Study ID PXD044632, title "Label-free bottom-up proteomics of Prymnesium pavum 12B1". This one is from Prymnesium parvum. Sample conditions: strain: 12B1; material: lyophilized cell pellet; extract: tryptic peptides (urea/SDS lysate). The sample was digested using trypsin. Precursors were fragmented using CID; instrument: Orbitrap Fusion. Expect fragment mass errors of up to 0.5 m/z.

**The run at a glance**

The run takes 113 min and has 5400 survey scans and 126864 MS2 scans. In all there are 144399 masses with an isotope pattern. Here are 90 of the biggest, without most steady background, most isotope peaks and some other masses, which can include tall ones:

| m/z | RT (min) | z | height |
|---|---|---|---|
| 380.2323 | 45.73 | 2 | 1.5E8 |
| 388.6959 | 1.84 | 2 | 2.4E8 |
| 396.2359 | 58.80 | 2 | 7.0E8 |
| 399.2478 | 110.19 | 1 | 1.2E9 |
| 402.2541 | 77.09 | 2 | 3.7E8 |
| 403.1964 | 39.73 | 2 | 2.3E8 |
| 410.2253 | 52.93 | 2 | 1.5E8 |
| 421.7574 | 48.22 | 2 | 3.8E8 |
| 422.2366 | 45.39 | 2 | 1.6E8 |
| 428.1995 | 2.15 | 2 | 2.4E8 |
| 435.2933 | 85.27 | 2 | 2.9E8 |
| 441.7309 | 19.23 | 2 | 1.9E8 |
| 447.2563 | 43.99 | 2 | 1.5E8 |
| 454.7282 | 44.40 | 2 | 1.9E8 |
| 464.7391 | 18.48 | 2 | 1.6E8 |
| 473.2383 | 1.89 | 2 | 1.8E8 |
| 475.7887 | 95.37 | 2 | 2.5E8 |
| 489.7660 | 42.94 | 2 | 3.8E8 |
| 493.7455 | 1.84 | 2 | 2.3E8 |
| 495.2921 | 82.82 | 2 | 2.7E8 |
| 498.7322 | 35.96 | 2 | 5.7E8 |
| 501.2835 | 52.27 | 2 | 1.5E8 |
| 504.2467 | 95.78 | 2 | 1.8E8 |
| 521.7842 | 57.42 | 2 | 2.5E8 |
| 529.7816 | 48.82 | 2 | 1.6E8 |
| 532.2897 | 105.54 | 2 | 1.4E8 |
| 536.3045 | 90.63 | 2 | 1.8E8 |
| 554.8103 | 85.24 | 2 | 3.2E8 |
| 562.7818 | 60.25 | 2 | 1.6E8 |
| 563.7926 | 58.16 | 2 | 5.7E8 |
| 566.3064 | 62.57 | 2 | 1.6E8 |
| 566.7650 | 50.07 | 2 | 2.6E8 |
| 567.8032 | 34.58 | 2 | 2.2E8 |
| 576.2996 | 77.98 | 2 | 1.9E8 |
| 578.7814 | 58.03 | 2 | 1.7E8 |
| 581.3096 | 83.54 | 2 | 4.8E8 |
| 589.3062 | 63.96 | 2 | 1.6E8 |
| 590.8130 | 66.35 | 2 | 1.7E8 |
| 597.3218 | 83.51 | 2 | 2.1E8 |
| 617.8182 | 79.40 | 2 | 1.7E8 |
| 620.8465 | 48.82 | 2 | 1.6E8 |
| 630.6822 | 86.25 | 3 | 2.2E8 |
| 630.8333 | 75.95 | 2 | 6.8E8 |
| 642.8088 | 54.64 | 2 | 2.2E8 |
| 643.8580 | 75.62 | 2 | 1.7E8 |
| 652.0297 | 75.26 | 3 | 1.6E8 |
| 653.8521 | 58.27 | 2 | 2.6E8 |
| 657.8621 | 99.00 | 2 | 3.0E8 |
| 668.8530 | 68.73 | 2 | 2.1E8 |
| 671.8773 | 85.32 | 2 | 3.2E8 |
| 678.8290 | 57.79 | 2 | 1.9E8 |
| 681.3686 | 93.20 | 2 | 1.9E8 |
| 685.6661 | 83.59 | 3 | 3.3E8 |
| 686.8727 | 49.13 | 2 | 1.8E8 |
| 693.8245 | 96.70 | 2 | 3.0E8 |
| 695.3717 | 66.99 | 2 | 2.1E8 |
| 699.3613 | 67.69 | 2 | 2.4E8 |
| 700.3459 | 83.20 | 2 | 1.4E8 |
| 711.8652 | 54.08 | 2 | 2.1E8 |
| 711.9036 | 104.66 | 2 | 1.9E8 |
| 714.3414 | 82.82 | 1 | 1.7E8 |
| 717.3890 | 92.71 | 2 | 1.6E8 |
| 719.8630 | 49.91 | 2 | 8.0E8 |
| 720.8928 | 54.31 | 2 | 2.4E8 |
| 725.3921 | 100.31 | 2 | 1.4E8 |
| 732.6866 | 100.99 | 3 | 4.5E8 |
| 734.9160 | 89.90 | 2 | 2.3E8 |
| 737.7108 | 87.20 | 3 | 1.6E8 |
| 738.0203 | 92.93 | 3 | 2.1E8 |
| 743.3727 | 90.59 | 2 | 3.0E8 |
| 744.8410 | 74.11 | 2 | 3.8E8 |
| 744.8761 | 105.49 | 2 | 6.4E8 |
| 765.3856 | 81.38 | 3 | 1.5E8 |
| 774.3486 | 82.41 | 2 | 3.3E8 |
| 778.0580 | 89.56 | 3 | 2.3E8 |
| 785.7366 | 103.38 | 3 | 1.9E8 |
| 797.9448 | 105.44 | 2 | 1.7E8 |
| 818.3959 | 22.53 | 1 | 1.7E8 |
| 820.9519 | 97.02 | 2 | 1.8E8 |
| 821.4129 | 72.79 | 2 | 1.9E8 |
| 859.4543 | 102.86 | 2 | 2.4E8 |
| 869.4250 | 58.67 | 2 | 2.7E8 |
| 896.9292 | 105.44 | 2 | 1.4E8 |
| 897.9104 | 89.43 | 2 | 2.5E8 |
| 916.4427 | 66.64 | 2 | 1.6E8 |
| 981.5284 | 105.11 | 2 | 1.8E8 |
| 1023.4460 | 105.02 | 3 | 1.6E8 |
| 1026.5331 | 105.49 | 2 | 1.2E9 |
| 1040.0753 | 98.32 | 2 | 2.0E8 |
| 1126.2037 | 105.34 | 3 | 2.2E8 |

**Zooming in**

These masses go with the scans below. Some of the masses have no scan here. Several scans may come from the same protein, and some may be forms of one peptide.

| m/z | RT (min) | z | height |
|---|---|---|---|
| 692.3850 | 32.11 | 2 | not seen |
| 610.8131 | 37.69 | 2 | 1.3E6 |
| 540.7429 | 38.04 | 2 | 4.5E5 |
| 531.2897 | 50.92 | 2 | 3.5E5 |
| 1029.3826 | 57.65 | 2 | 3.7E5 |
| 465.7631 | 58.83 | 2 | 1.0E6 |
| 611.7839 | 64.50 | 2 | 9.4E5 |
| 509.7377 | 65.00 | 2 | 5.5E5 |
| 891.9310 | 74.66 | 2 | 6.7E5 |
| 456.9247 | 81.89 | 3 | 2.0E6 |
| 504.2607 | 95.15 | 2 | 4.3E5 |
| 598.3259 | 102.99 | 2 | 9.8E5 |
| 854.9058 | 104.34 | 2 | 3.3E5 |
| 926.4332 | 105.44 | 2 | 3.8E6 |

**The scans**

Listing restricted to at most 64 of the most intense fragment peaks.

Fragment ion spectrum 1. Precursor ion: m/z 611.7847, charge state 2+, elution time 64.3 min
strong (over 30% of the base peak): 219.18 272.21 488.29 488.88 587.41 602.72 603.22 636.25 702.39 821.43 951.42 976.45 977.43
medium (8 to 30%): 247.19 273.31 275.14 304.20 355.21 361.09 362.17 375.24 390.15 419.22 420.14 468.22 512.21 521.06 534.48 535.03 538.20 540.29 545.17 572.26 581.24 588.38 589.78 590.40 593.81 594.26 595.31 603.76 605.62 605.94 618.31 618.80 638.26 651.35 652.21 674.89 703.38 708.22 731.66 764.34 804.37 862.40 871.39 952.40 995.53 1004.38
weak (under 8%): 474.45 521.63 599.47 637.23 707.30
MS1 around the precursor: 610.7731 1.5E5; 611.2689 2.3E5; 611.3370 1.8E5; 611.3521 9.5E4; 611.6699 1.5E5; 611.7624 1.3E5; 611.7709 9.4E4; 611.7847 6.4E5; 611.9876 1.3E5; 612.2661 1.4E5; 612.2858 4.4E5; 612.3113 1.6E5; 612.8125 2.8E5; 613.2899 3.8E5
Best match: FVNC(+57.02)DPAFPR
P(correct): 99%
Other contenders: none
Protein: 5'-nucleotidase (AB1Y20_017435, A0AB34JMN9)
Fragment annotation: y2+ (272.21) | y3+ (419.22) | y5+ (587.41) | y6+ (702.39) | y7+ (862.40) | y8+ (976.45) | y8++ (488.88) | b2+ (247.19) | b3+ (361.09) | b5+ (636.25) | b7+ (804.37) | b8+ (951.42) | b5-H2O+ (618.31) | a2+ (219.18) | prec-H2O++ (603.22) | y5+ M+1 (588.38) | b5+ M+1 (637.23) | y6+ M+1 (703.38) | b8+ M+1 (952.40) | y8+ M+1 (977.43)

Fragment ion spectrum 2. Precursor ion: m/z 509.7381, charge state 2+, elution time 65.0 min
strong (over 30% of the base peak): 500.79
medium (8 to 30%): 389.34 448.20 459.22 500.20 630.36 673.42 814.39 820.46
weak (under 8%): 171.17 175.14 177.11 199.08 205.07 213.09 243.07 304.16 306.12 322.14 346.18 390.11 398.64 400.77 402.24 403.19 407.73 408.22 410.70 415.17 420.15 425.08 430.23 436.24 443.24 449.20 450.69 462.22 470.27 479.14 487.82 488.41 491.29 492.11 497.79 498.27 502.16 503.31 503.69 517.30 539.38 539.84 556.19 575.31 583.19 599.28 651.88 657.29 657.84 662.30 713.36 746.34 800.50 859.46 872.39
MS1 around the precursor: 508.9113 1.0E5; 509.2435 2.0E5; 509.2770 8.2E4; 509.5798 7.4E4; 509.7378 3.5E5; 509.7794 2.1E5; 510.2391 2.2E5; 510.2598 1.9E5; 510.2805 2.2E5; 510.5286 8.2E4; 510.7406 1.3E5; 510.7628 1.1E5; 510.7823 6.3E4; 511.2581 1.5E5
Best match: GFTNYNFR
P(correct): 90%
Other contenders: none
Protein: Complex 1 LYR protein domain-containing protein (AB1Y20_005752, A0AB34J2M7)
Fragment annotation: y1+ (175.14) | y2+ (322.14) | y3+ (436.24) | y4+ (599.28) | y5+ (713.36) | y6+ (814.39) | y6++ (407.73) | b2+ (205.07) | b3+ (306.12) | b4+ (420.15) | b5+ (583.19) | y2-H2O+ (304.16) | a2+ (177.11) | prec-H2O++ (500.79)

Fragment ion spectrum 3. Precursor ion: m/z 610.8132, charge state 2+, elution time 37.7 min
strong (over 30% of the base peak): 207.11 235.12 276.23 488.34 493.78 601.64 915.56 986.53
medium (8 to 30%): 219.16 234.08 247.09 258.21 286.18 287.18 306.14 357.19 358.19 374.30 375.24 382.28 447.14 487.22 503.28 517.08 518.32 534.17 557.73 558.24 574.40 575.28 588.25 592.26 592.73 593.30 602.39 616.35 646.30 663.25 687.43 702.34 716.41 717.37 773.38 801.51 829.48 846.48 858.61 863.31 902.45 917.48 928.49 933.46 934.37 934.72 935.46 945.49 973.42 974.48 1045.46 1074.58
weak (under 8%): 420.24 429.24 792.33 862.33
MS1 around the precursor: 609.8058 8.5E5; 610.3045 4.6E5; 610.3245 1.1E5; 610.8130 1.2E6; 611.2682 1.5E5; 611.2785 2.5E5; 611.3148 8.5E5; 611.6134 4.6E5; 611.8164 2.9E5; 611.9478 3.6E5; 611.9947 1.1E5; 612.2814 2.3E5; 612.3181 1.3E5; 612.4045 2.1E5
Best match: AYAGGNAQLVEK
P(correct): 99%
Other contenders: none
Protein: 5'-nucleotidase (AB1Y20_017435, A0AB34JMN9)
Fragment annotation: y2+ (276.23) | y3+ (375.24) | y4+ (488.34) | y5+ (616.35) | y6+ (687.43) | y7+ (801.51) | y8+ (858.61) | y9+ (915.56) | y10+ (986.53) | y10++ (493.78) | b2+ (235.12) | b3+ (306.14) | b5+ (420.24) | b6+ (534.17) | b9+ (846.48) | b10+ (945.49) | b11+ (1074.58) | y2-H2O+ (258.21) | y3-H2O+ (357.19) | b7-NH3+ (588.25) | b8-NH3+ (716.41) | b9-NH3+ (829.48) | b10-NH3+ (928.49) | a2+ (207.11) | prec-H2O++ (601.64)

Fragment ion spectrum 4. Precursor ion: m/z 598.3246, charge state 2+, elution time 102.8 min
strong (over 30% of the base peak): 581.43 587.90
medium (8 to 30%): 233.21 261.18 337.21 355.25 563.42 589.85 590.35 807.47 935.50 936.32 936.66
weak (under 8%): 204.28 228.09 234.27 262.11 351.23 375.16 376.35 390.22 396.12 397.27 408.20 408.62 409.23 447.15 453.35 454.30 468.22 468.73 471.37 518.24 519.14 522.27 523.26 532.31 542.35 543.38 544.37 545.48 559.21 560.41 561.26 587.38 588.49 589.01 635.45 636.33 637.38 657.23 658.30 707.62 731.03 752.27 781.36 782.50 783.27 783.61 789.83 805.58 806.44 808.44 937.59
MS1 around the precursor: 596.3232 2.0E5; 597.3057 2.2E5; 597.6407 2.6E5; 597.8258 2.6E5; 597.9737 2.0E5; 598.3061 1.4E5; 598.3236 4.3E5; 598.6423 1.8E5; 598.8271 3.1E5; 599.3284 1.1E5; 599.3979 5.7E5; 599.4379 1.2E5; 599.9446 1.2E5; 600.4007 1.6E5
Best match: IFEGINFLSR
P(correct): 99%
Other contenders: none
Protein: Apolipoprotein D (AB1Y20_021780, A0AB34JKR0)
Fragment annotation: y2+ (262.11) | y4+ (522.27) | y5+ (636.33) | y7+ (806.44) | y8+ (935.50) | y8++ (468.22) | b2+ (261.18) | b3+ (390.22) | b4+ (447.15) | b5+ (560.41) | b5-H2O+ (542.35) | b6-NH3+ (657.23) | a2+ (233.21) | a5+ (532.31) | b5+ M+1 (561.26)

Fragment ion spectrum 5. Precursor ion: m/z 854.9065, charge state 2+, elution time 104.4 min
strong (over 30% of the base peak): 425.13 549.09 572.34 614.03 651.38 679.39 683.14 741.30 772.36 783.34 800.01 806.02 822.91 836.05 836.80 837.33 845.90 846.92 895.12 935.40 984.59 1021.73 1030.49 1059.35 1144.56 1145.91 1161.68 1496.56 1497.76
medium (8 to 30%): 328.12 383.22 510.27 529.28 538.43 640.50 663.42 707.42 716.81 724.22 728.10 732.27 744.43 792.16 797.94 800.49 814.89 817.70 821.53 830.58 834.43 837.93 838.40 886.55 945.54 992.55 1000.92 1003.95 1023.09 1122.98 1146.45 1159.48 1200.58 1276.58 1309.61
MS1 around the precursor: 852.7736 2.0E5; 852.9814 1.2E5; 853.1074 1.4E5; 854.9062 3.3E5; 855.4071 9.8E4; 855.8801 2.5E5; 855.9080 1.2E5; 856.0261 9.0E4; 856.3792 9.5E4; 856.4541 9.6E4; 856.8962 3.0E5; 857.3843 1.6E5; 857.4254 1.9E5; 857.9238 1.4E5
Best match: VIGYDMDYTLIDYK
P(correct): 75%
Other contenders: none
Protein: 5'-nucleotidase (AB1Y20_017435, A0AB34JMN9), if the peptide is right
Fragment annotation: y3+ (425.13) | y4+ (538.43) | y5+ (651.38) | y8+ (1030.49) | y9+ (1161.68) | y10+ (1276.58) | y12+ (1496.56) | b6+ (679.39) | prec-H2O++ (845.90)

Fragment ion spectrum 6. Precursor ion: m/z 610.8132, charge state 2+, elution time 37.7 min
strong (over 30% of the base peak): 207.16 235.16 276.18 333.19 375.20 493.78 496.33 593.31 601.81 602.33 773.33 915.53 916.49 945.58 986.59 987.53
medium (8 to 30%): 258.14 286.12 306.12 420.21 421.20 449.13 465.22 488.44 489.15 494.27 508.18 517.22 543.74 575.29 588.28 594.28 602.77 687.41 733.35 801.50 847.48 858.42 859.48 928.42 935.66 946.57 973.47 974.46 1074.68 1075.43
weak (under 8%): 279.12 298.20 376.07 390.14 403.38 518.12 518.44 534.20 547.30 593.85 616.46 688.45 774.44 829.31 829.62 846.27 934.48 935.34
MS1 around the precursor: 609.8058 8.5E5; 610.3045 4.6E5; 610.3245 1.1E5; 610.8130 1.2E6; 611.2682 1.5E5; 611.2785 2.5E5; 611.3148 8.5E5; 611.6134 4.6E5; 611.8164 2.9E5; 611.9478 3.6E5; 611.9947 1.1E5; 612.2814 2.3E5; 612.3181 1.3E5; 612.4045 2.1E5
The same precursor as scan 3 and at about the same time. The peaks in common include that scan's y4+, y5+, y6+, y7+, y8+, y9+, y10+ and y10++.
Best match: AYAGGNAQLVEK
P(correct): 99%
Other contenders: none
Protein: 5'-nucleotidase (AB1Y20_017435, A0AB34JMN9)
Fragment annotation: y2+ (276.18) | y3+ (375.20) | y4+ (488.44) | y5+ (616.46) | y6+ (687.41) | y7+ (801.50) | y8+ (858.42) | y9+ (915.53) | y10+ (986.59) | y10++ (493.78) | y11++ (575.29) | b2+ (235.16) | b3+ (306.12) | b5+ (420.21) | b6+ (534.20) | b8+ (733.35) | b10+ (945.58) | b11+ (1074.68) | y2-H2O+ (258.14) | b6-NH3+ (517.22) | b7-NH3+ (588.28) | b9-NH3+ (829.31) | b10-NH3+ (928.42) | a2+ (207.16) | prec-H2O++ (601.81) | y3+ M+1 (376.07) | y6+ M+1 (688.45) | y8+ M+1 (859.48) | y9+ M+1 (916.49) | b10+ M+1 (946.57) | y10+ M+1 (987.53)

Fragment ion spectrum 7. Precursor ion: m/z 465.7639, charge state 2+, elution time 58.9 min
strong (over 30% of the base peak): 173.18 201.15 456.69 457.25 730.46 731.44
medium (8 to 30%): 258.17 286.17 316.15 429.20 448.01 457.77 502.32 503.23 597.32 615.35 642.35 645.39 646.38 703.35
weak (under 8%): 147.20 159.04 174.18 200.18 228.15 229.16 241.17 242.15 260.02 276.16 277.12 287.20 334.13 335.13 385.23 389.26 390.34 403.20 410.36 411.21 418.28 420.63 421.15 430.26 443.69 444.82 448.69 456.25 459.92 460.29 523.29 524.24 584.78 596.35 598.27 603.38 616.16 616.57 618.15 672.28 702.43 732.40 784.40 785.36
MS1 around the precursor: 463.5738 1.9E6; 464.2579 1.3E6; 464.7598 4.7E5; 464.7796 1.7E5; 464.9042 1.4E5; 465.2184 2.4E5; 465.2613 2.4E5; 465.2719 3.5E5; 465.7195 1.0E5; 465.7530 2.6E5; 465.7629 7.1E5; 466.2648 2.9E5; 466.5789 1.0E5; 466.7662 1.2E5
Best match: SLDLNQIK
P(correct): 99%
Other contenders: none
Protein: 5'-nucleotidase (AB1Y20_017435, A0AB34JMN9)
Fragment annotation: y1+ (147.20) | y4+ (502.32) | y5+ (615.35) | y6+ (730.46) | b2+ (201.15) | b3+ (316.15) | b4+ (429.20) | b7+ (784.40) | y5-H2O+ (597.32) | b4-H2O+ (411.21) | a2+ (173.18) | prec-H2O++ (456.69) | y5+ M+1 (616.16) | y6+ M+1 (731.44) | b7+ M+1 (785.36)

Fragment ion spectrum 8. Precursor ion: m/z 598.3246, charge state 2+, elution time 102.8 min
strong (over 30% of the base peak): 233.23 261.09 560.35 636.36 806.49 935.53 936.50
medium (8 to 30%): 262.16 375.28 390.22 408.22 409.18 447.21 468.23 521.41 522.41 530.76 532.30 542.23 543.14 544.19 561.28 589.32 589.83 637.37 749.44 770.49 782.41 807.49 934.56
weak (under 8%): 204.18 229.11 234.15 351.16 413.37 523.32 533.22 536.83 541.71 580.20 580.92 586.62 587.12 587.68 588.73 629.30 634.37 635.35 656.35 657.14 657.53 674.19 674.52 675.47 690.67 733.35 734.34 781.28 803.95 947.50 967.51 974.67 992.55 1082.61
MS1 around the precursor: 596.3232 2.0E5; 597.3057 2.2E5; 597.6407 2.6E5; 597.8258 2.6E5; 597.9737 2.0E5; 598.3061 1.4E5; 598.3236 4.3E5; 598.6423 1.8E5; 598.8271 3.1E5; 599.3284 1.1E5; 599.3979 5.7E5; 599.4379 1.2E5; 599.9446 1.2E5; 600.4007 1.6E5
Same precursor as scan 4 and at about the same time. Recurring here: scan 4's b4+, b5+, y2+, y4+, y5+, y7+, y8+ and y8++.
Best match: IFEGINFLSR
P(correct): 99%
Other contenders: none
Protein: Apolipoprotein D (AB1Y20_021780, A0AB34JKR0)
Fragment annotation: y2+ (262.16) | y3+ (375.28) | y4+ (522.41) | y5+ (636.36) | y6+ (749.44) | y7+ (806.49) | y8+ (935.53) | y8++ (468.23) | y9+ (1082.61) | b2+ (261.09) | b3+ (390.22) | b4+ (447.21) | b5+ (560.35) | b8+ (934.56) | b6-H2O+ (656.35) | a2+ (233.23) | a5+ (532.30) | b5-H2O+ or y9++ (542.23) | prec-H2O++ (589.32) | y4+ M+1 (523.32) | b5+ M+1 (561.28) | y5+ M+1 (637.37) | y7+ M+1 (807.49) | y8+ M+1 (936.50)

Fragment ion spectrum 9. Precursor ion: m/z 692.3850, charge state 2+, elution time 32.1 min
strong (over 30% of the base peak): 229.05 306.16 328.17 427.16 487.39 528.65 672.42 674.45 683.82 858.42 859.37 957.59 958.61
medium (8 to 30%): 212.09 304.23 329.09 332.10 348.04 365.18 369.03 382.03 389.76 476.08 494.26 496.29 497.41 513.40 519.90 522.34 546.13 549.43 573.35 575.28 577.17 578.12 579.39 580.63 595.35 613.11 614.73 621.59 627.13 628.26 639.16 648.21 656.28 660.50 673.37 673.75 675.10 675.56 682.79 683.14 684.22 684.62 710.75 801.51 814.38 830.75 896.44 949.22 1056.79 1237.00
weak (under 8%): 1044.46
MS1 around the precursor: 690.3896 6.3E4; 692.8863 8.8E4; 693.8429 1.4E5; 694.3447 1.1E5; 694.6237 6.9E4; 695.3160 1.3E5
Best match: NNVVVSVGKPGSAR
P(correct): 99%
Other contenders: none
Protein: Endonuclease/exonuclease/phosphatase domain-containing protein (AB1Y20_020388, A0AB34JWS0)
Fragment annotation: y5+ (487.39) | y7+ (672.42) | y9+ (858.42) | y10+ (957.59) | y11+ (1056.79) | y11++ (528.65) | b2+ (229.05) | b3+ (328.17) | b4+ (427.16) | b6+ (613.11) | b2-NH3+ (212.09) | b6-H2O+ (595.35) | prec-H2O++ (683.82) | y7+ M+1 (673.37) | y9+ M+1 (859.37)

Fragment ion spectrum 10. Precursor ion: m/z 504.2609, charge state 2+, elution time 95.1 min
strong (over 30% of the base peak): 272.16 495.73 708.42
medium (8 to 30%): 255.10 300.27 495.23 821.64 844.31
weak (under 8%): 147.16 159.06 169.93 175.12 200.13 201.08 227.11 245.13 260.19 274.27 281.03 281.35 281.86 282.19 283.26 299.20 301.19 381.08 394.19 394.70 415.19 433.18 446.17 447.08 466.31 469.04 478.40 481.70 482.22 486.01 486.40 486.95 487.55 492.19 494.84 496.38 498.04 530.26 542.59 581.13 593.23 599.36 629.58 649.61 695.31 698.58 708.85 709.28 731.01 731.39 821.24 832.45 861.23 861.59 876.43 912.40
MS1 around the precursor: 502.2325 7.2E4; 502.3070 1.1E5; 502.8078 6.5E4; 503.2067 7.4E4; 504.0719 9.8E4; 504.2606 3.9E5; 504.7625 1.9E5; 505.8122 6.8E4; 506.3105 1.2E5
Best match: WLDDFAIK
P(correct): 99%
Other contenders: none
Protein: Apolipoprotein D (AB1Y20_021780, A0AB34JKR0)
Fragment annotation: y1+ (147.16) | y2+ (260.19) | y4+ (478.40) | y6+ (708.42) | y7+ (821.64) | b2+ (300.27) | b4+ (530.26) | b7+ (861.59) | b2-H2O+ (282.19) | a2+ (272.16) | prec-H2O++ (495.73)

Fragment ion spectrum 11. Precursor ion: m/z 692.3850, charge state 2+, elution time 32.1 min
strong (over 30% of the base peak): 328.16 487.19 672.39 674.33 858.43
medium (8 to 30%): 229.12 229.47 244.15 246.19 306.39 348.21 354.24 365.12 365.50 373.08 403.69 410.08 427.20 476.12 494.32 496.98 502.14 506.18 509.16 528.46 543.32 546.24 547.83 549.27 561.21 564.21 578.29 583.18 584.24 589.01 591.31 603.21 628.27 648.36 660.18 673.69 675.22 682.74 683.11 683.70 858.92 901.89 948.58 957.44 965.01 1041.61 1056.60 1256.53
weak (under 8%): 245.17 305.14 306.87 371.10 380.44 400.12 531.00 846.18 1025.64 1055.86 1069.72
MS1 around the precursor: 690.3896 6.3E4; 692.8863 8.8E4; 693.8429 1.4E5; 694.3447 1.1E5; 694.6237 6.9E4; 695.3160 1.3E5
Same precursor as scan 9 and at about the same time. The peaks in common include that scan's b3+, b4+, y5+, y7+, y9+, y10+ and y11+.
Best match: NNVVVSVGKPGSAR
P(correct): 99%
Other contenders: none
Protein: Endonuclease/exonuclease/phosphatase domain-containing protein (AB1Y20_020388, A0AB34JWS0)
Fragment annotation: y2+ (246.19) | y5+ (487.19) | y7+ (672.39) | y9+ (858.43) | y10+ (957.44) | y11+ (1056.60) | y12++ (578.29) | b3+ (328.16) | b4+ (427.20) | b4-NH3+ (410.08) | b5-NH3+ (509.16) | b2+ or y2-NH3+ (229.12)

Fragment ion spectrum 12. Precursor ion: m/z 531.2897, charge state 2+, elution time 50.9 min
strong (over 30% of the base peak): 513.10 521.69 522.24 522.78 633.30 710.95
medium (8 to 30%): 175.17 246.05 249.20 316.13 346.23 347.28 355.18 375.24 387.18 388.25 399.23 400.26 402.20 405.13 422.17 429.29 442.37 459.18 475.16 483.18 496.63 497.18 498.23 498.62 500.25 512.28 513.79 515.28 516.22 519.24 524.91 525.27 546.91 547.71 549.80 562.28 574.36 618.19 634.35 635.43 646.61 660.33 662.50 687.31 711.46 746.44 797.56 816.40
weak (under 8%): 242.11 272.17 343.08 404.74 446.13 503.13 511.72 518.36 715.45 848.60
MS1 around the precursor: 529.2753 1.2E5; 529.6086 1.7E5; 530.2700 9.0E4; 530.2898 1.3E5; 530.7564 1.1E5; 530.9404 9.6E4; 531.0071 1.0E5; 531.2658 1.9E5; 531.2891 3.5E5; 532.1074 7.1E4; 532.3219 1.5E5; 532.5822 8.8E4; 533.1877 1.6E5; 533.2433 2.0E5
Best match: MALLASQTAR
P(correct): 99%
Other contenders: none
Protein: Uncharacterized protein (AB1Y20_016041, A0AB34K2M5)
Fragment annotation: y1+ (175.17) | y2+ (246.05) | y4+ (475.16) | y5+ (562.28) | y6+ (633.30) | y7+ (746.44) | b3+ (316.13) | b4+ (429.29) | b5+ (500.25) | b7+ (715.45) | b8+ (816.40) | prec-H2O++ (522.24) | y6+ M+1 (634.35)

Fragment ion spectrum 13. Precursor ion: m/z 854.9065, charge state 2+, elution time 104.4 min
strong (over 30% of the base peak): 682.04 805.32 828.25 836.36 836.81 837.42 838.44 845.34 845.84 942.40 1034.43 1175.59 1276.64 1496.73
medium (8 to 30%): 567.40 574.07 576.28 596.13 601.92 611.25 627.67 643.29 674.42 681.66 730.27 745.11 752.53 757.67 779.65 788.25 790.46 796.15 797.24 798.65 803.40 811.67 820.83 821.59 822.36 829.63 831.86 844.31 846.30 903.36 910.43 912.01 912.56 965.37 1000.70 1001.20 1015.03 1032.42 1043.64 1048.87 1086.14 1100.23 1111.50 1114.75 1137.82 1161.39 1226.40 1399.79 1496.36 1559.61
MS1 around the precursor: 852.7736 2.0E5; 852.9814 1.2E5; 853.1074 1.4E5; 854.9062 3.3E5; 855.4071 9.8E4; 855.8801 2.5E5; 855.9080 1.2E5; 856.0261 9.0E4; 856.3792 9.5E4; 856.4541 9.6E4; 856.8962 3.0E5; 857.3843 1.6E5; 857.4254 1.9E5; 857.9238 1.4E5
Best match: VIGYDMDYTLIDYK
P(correct): 55%
Other contenders: none
Protein: 5'-nucleotidase (AB1Y20_017435, A0AB34JMN9), if the peptide is right
Fragment annotation: y6+ (752.53) | y9+ (1161.39) | y10+ (1276.64) | y12+ (1496.73) | y13++ (805.32) | b12+ (1399.79) | prec-H2O++ (845.84)

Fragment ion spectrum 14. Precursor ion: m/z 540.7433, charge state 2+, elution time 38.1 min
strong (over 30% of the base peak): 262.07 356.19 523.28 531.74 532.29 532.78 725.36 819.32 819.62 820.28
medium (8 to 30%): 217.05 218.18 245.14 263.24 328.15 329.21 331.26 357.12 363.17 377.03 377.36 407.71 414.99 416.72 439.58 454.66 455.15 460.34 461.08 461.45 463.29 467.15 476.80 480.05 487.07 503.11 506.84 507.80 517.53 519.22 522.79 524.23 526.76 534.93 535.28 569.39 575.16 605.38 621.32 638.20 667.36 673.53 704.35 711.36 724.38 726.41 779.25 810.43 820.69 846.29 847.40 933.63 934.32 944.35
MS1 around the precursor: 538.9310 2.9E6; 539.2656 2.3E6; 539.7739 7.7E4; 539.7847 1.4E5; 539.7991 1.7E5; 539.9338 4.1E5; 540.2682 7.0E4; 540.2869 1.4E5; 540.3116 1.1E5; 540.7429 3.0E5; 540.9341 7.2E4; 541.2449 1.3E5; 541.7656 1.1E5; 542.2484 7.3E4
Best match: FNDEDEIAK
P(correct): 99%
Other contenders: none
Protein: Uncharacterized protein (AB1Y20_018941, A0AB34JT83)
Fragment annotation: y2+ (218.18) | y3+ (331.26) | y4+ (460.34) | y5+ (575.16) | y6+ (704.35) | y7+ (819.32) | y8+ (933.63) | b2+ (262.07) | b3+ (377.03) | b5+ (621.32) | b8+ (934.32) | b2-NH3+ (245.14) | b7-NH3+ (846.29) | prec-H2O++ (531.74) | b7-NH3+ M+1 (847.40)

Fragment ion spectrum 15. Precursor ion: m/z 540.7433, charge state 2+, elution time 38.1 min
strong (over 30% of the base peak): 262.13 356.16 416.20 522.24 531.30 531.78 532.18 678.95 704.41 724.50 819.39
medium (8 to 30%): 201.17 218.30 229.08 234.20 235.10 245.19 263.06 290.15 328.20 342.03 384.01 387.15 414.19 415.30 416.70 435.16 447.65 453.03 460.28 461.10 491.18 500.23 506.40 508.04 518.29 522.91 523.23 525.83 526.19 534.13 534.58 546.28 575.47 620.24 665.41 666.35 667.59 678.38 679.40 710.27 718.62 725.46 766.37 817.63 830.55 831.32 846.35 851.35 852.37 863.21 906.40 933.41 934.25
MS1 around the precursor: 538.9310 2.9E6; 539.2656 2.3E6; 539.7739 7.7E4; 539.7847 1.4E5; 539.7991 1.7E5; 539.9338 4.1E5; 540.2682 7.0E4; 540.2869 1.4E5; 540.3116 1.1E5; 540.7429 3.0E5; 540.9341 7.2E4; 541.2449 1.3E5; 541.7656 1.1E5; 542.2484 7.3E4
The same precursor as scan 14 and at about the same time. The peaks in common include that scan's b2+, y2+, y4+, y5+, y6+, y7+ and y8+.
Best match: FNDEDEIAK
P(correct): 99%
Other contenders: none
Protein: Uncharacterized protein (AB1Y20_018941, A0AB34JT83)
Fragment annotation: y2+ (218.30) | y4+ (460.28) | y5+ (575.47) | y6+ (704.41) | y7+ (819.39) | y8+ (933.41) | b2+ (262.13) | y2-NH3+ (201.17) | b2-NH3+ (245.19) | b7-NH3+ (846.35) | a2+ (234.20) | prec-H2O++ (531.30)

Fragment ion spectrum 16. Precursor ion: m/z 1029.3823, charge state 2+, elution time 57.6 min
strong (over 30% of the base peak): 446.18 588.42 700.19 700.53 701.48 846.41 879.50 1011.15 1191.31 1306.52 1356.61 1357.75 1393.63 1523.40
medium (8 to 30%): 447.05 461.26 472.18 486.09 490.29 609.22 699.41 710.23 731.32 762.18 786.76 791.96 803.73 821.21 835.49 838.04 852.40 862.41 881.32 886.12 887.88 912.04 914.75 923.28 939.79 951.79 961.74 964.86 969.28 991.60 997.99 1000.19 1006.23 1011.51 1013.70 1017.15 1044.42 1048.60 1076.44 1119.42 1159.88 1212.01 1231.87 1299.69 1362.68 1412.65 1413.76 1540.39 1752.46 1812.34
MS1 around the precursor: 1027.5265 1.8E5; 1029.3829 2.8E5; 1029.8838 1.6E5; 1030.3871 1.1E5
Best match: SFADDESDDDDEEAAAEAR
P(correct): 99%
Other contenders: none
Protein: Uncharacterized protein (AB1Y20_018941, A0AB34JT83)
Fragment annotation: y4+ (446.18) | y6+ (588.42) | y8+ (846.41) | y10+ (1076.44) | y11+ (1191.31) | y12+ (1306.52) | y13+ (1393.63) | y16+ (1752.46) | y7-H2O+ (699.41) | b14-H2O+ (1523.40) | y4+ M+1 (447.05)

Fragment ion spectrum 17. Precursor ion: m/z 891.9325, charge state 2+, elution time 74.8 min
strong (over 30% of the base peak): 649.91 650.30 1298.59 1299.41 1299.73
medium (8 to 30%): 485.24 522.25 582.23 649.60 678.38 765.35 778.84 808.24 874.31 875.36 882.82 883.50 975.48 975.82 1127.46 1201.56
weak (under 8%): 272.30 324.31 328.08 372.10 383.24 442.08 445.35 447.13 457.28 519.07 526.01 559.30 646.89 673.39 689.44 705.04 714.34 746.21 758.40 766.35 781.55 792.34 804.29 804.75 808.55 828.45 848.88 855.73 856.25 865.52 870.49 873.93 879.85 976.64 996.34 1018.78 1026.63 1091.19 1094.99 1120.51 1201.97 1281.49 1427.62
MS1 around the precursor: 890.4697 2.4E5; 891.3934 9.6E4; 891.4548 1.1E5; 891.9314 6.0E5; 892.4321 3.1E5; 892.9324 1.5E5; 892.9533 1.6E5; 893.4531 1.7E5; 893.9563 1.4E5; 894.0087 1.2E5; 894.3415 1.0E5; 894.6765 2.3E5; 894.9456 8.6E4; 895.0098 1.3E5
Best match: LLEEPPEPLSDDATEK
P(correct): 90%
Other contenders: none
Protein: 5'-nucleotidase (AB1Y20_017435, A0AB34JMN9)
Fragment annotation: y6+ (678.38) | y7+ (765.35) | y9+ (975.48) | y11+ (1201.56) | y12+ (1298.59) | y12++ (649.91) | y13+ (1427.62) | y13++ (714.34) | y14++ (778.84) | b4+ (485.24) | b5+ (582.23) | b7+ (808.24) | y12-NH3+ (1281.49) | a4+ (457.28) | prec-H2O++ (882.82) | y7+ M+1 (766.35) | y12+ M+1 (1299.41)

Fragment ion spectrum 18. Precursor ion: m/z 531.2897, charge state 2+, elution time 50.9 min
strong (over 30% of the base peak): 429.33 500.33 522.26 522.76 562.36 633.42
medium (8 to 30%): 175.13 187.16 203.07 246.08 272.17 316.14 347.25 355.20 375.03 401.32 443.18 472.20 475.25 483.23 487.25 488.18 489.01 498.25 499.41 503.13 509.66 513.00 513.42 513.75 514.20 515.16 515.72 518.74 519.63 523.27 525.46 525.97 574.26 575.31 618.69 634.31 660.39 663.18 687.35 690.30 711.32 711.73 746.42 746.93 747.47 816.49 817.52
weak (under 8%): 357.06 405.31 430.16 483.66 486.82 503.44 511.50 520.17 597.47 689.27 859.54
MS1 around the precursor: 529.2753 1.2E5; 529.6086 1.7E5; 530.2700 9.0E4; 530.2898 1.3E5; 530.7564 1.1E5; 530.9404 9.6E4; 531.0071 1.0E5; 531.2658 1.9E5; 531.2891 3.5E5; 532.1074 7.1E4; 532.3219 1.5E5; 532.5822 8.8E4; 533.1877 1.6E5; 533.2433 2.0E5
The same precursor as scan 12 and at about the same time. Recurring here: that scan's b4+, b5+, b8+, y2+, y4+, y5+, y6+ and y7+.
Best match: MALLASQTAR
P(correct): 99%
Other contenders: none
Protein: Uncharacterized protein (AB1Y20_016041, A0AB34K2M5)
Fragment annotation: y2+ (246.08) | y3+ (347.25) | y4+ (475.25) | y5+ (562.36) | y6+ (633.42) | y7+ (746.42) | b2+ (203.07) | b3+ (316.14) | b4+ (429.33) | b5+ (500.33) | b8+ (816.49) | a4+ (401.32) | y1+ or a2+ (175.13) | prec-H2O++ (522.26) | b4+ M+1 (430.16) | y6+ M+1 (634.31) | b8+ M+1 (817.52)

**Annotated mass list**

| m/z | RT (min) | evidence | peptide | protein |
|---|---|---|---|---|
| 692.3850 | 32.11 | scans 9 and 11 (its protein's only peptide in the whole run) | NNVVVSVGKPGSAR | Endonuclease/exonuclease/phosphatase domain-containing protein (A0AB34JWS0) (rests on one peptide) |
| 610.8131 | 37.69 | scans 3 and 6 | AYAGGNAQLVEK | 5'-nucleotidase (A0AB34JMN9) |
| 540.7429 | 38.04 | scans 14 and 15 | FNDEDEIAK | Uncharacterized protein (A0AB34JT83) |
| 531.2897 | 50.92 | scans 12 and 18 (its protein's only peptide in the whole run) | MALLASQTAR | Uncharacterized protein (A0AB34K2M5) (rests on one peptide) |
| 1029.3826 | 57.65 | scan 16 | SFADDESDDDDEEAAAEAR | Uncharacterized protein (A0AB34JT83) |
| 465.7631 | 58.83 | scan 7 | SLDLNQIK | 5'-nucleotidase (A0AB34JMN9) |
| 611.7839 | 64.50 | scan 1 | FVNC(+57.02)DPAFPR | 5'-nucleotidase (A0AB34JMN9) |
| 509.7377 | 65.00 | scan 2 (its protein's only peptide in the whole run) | GFTNYNFR | Complex 1 LYR protein domain-containing protein (A0AB34J2M7) (rests on one peptide) |
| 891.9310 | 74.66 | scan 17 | LLEEPPEPLSDDATEK | 5'-nucleotidase (A0AB34JMN9) |
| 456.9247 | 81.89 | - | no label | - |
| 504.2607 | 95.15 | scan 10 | WLDDFAIK | Apolipoprotein D (A0AB34JKR0) |
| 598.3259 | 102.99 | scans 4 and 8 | IFEGINFLSR | Apolipoprotein D (A0AB34JKR0) |
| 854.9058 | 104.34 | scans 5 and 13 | VIGYDMDYTLIDYK (uncertain) | 5'-nucleotidase (A0AB34JMN9), if the peptide is right |
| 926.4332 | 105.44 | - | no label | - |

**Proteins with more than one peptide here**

- Scans 1, 3, 6, 7 and 17: 4 peptides of 5'-nucleotidase (AB1Y20_017435, A0AB34JMN9). These scans cover residues 256-271, 297-304, 478-487 and 573-584 of its 800 residues. Scans 5 and 13 may belong here too.
- Scans 4, 8 and 10: 2 peptides of Apolipoprotein D (AB1Y20_021780, A0AB34JKR0). These scans cover residues 194-201 and 277-286 of its 366 residues.
- Scans 14, 15 and 16: 2 peptides of Uncharacterized protein (AB1Y20_018941, A0AB34JT83). These scans cover residues 124-142 and 366-374 of its 634 residues.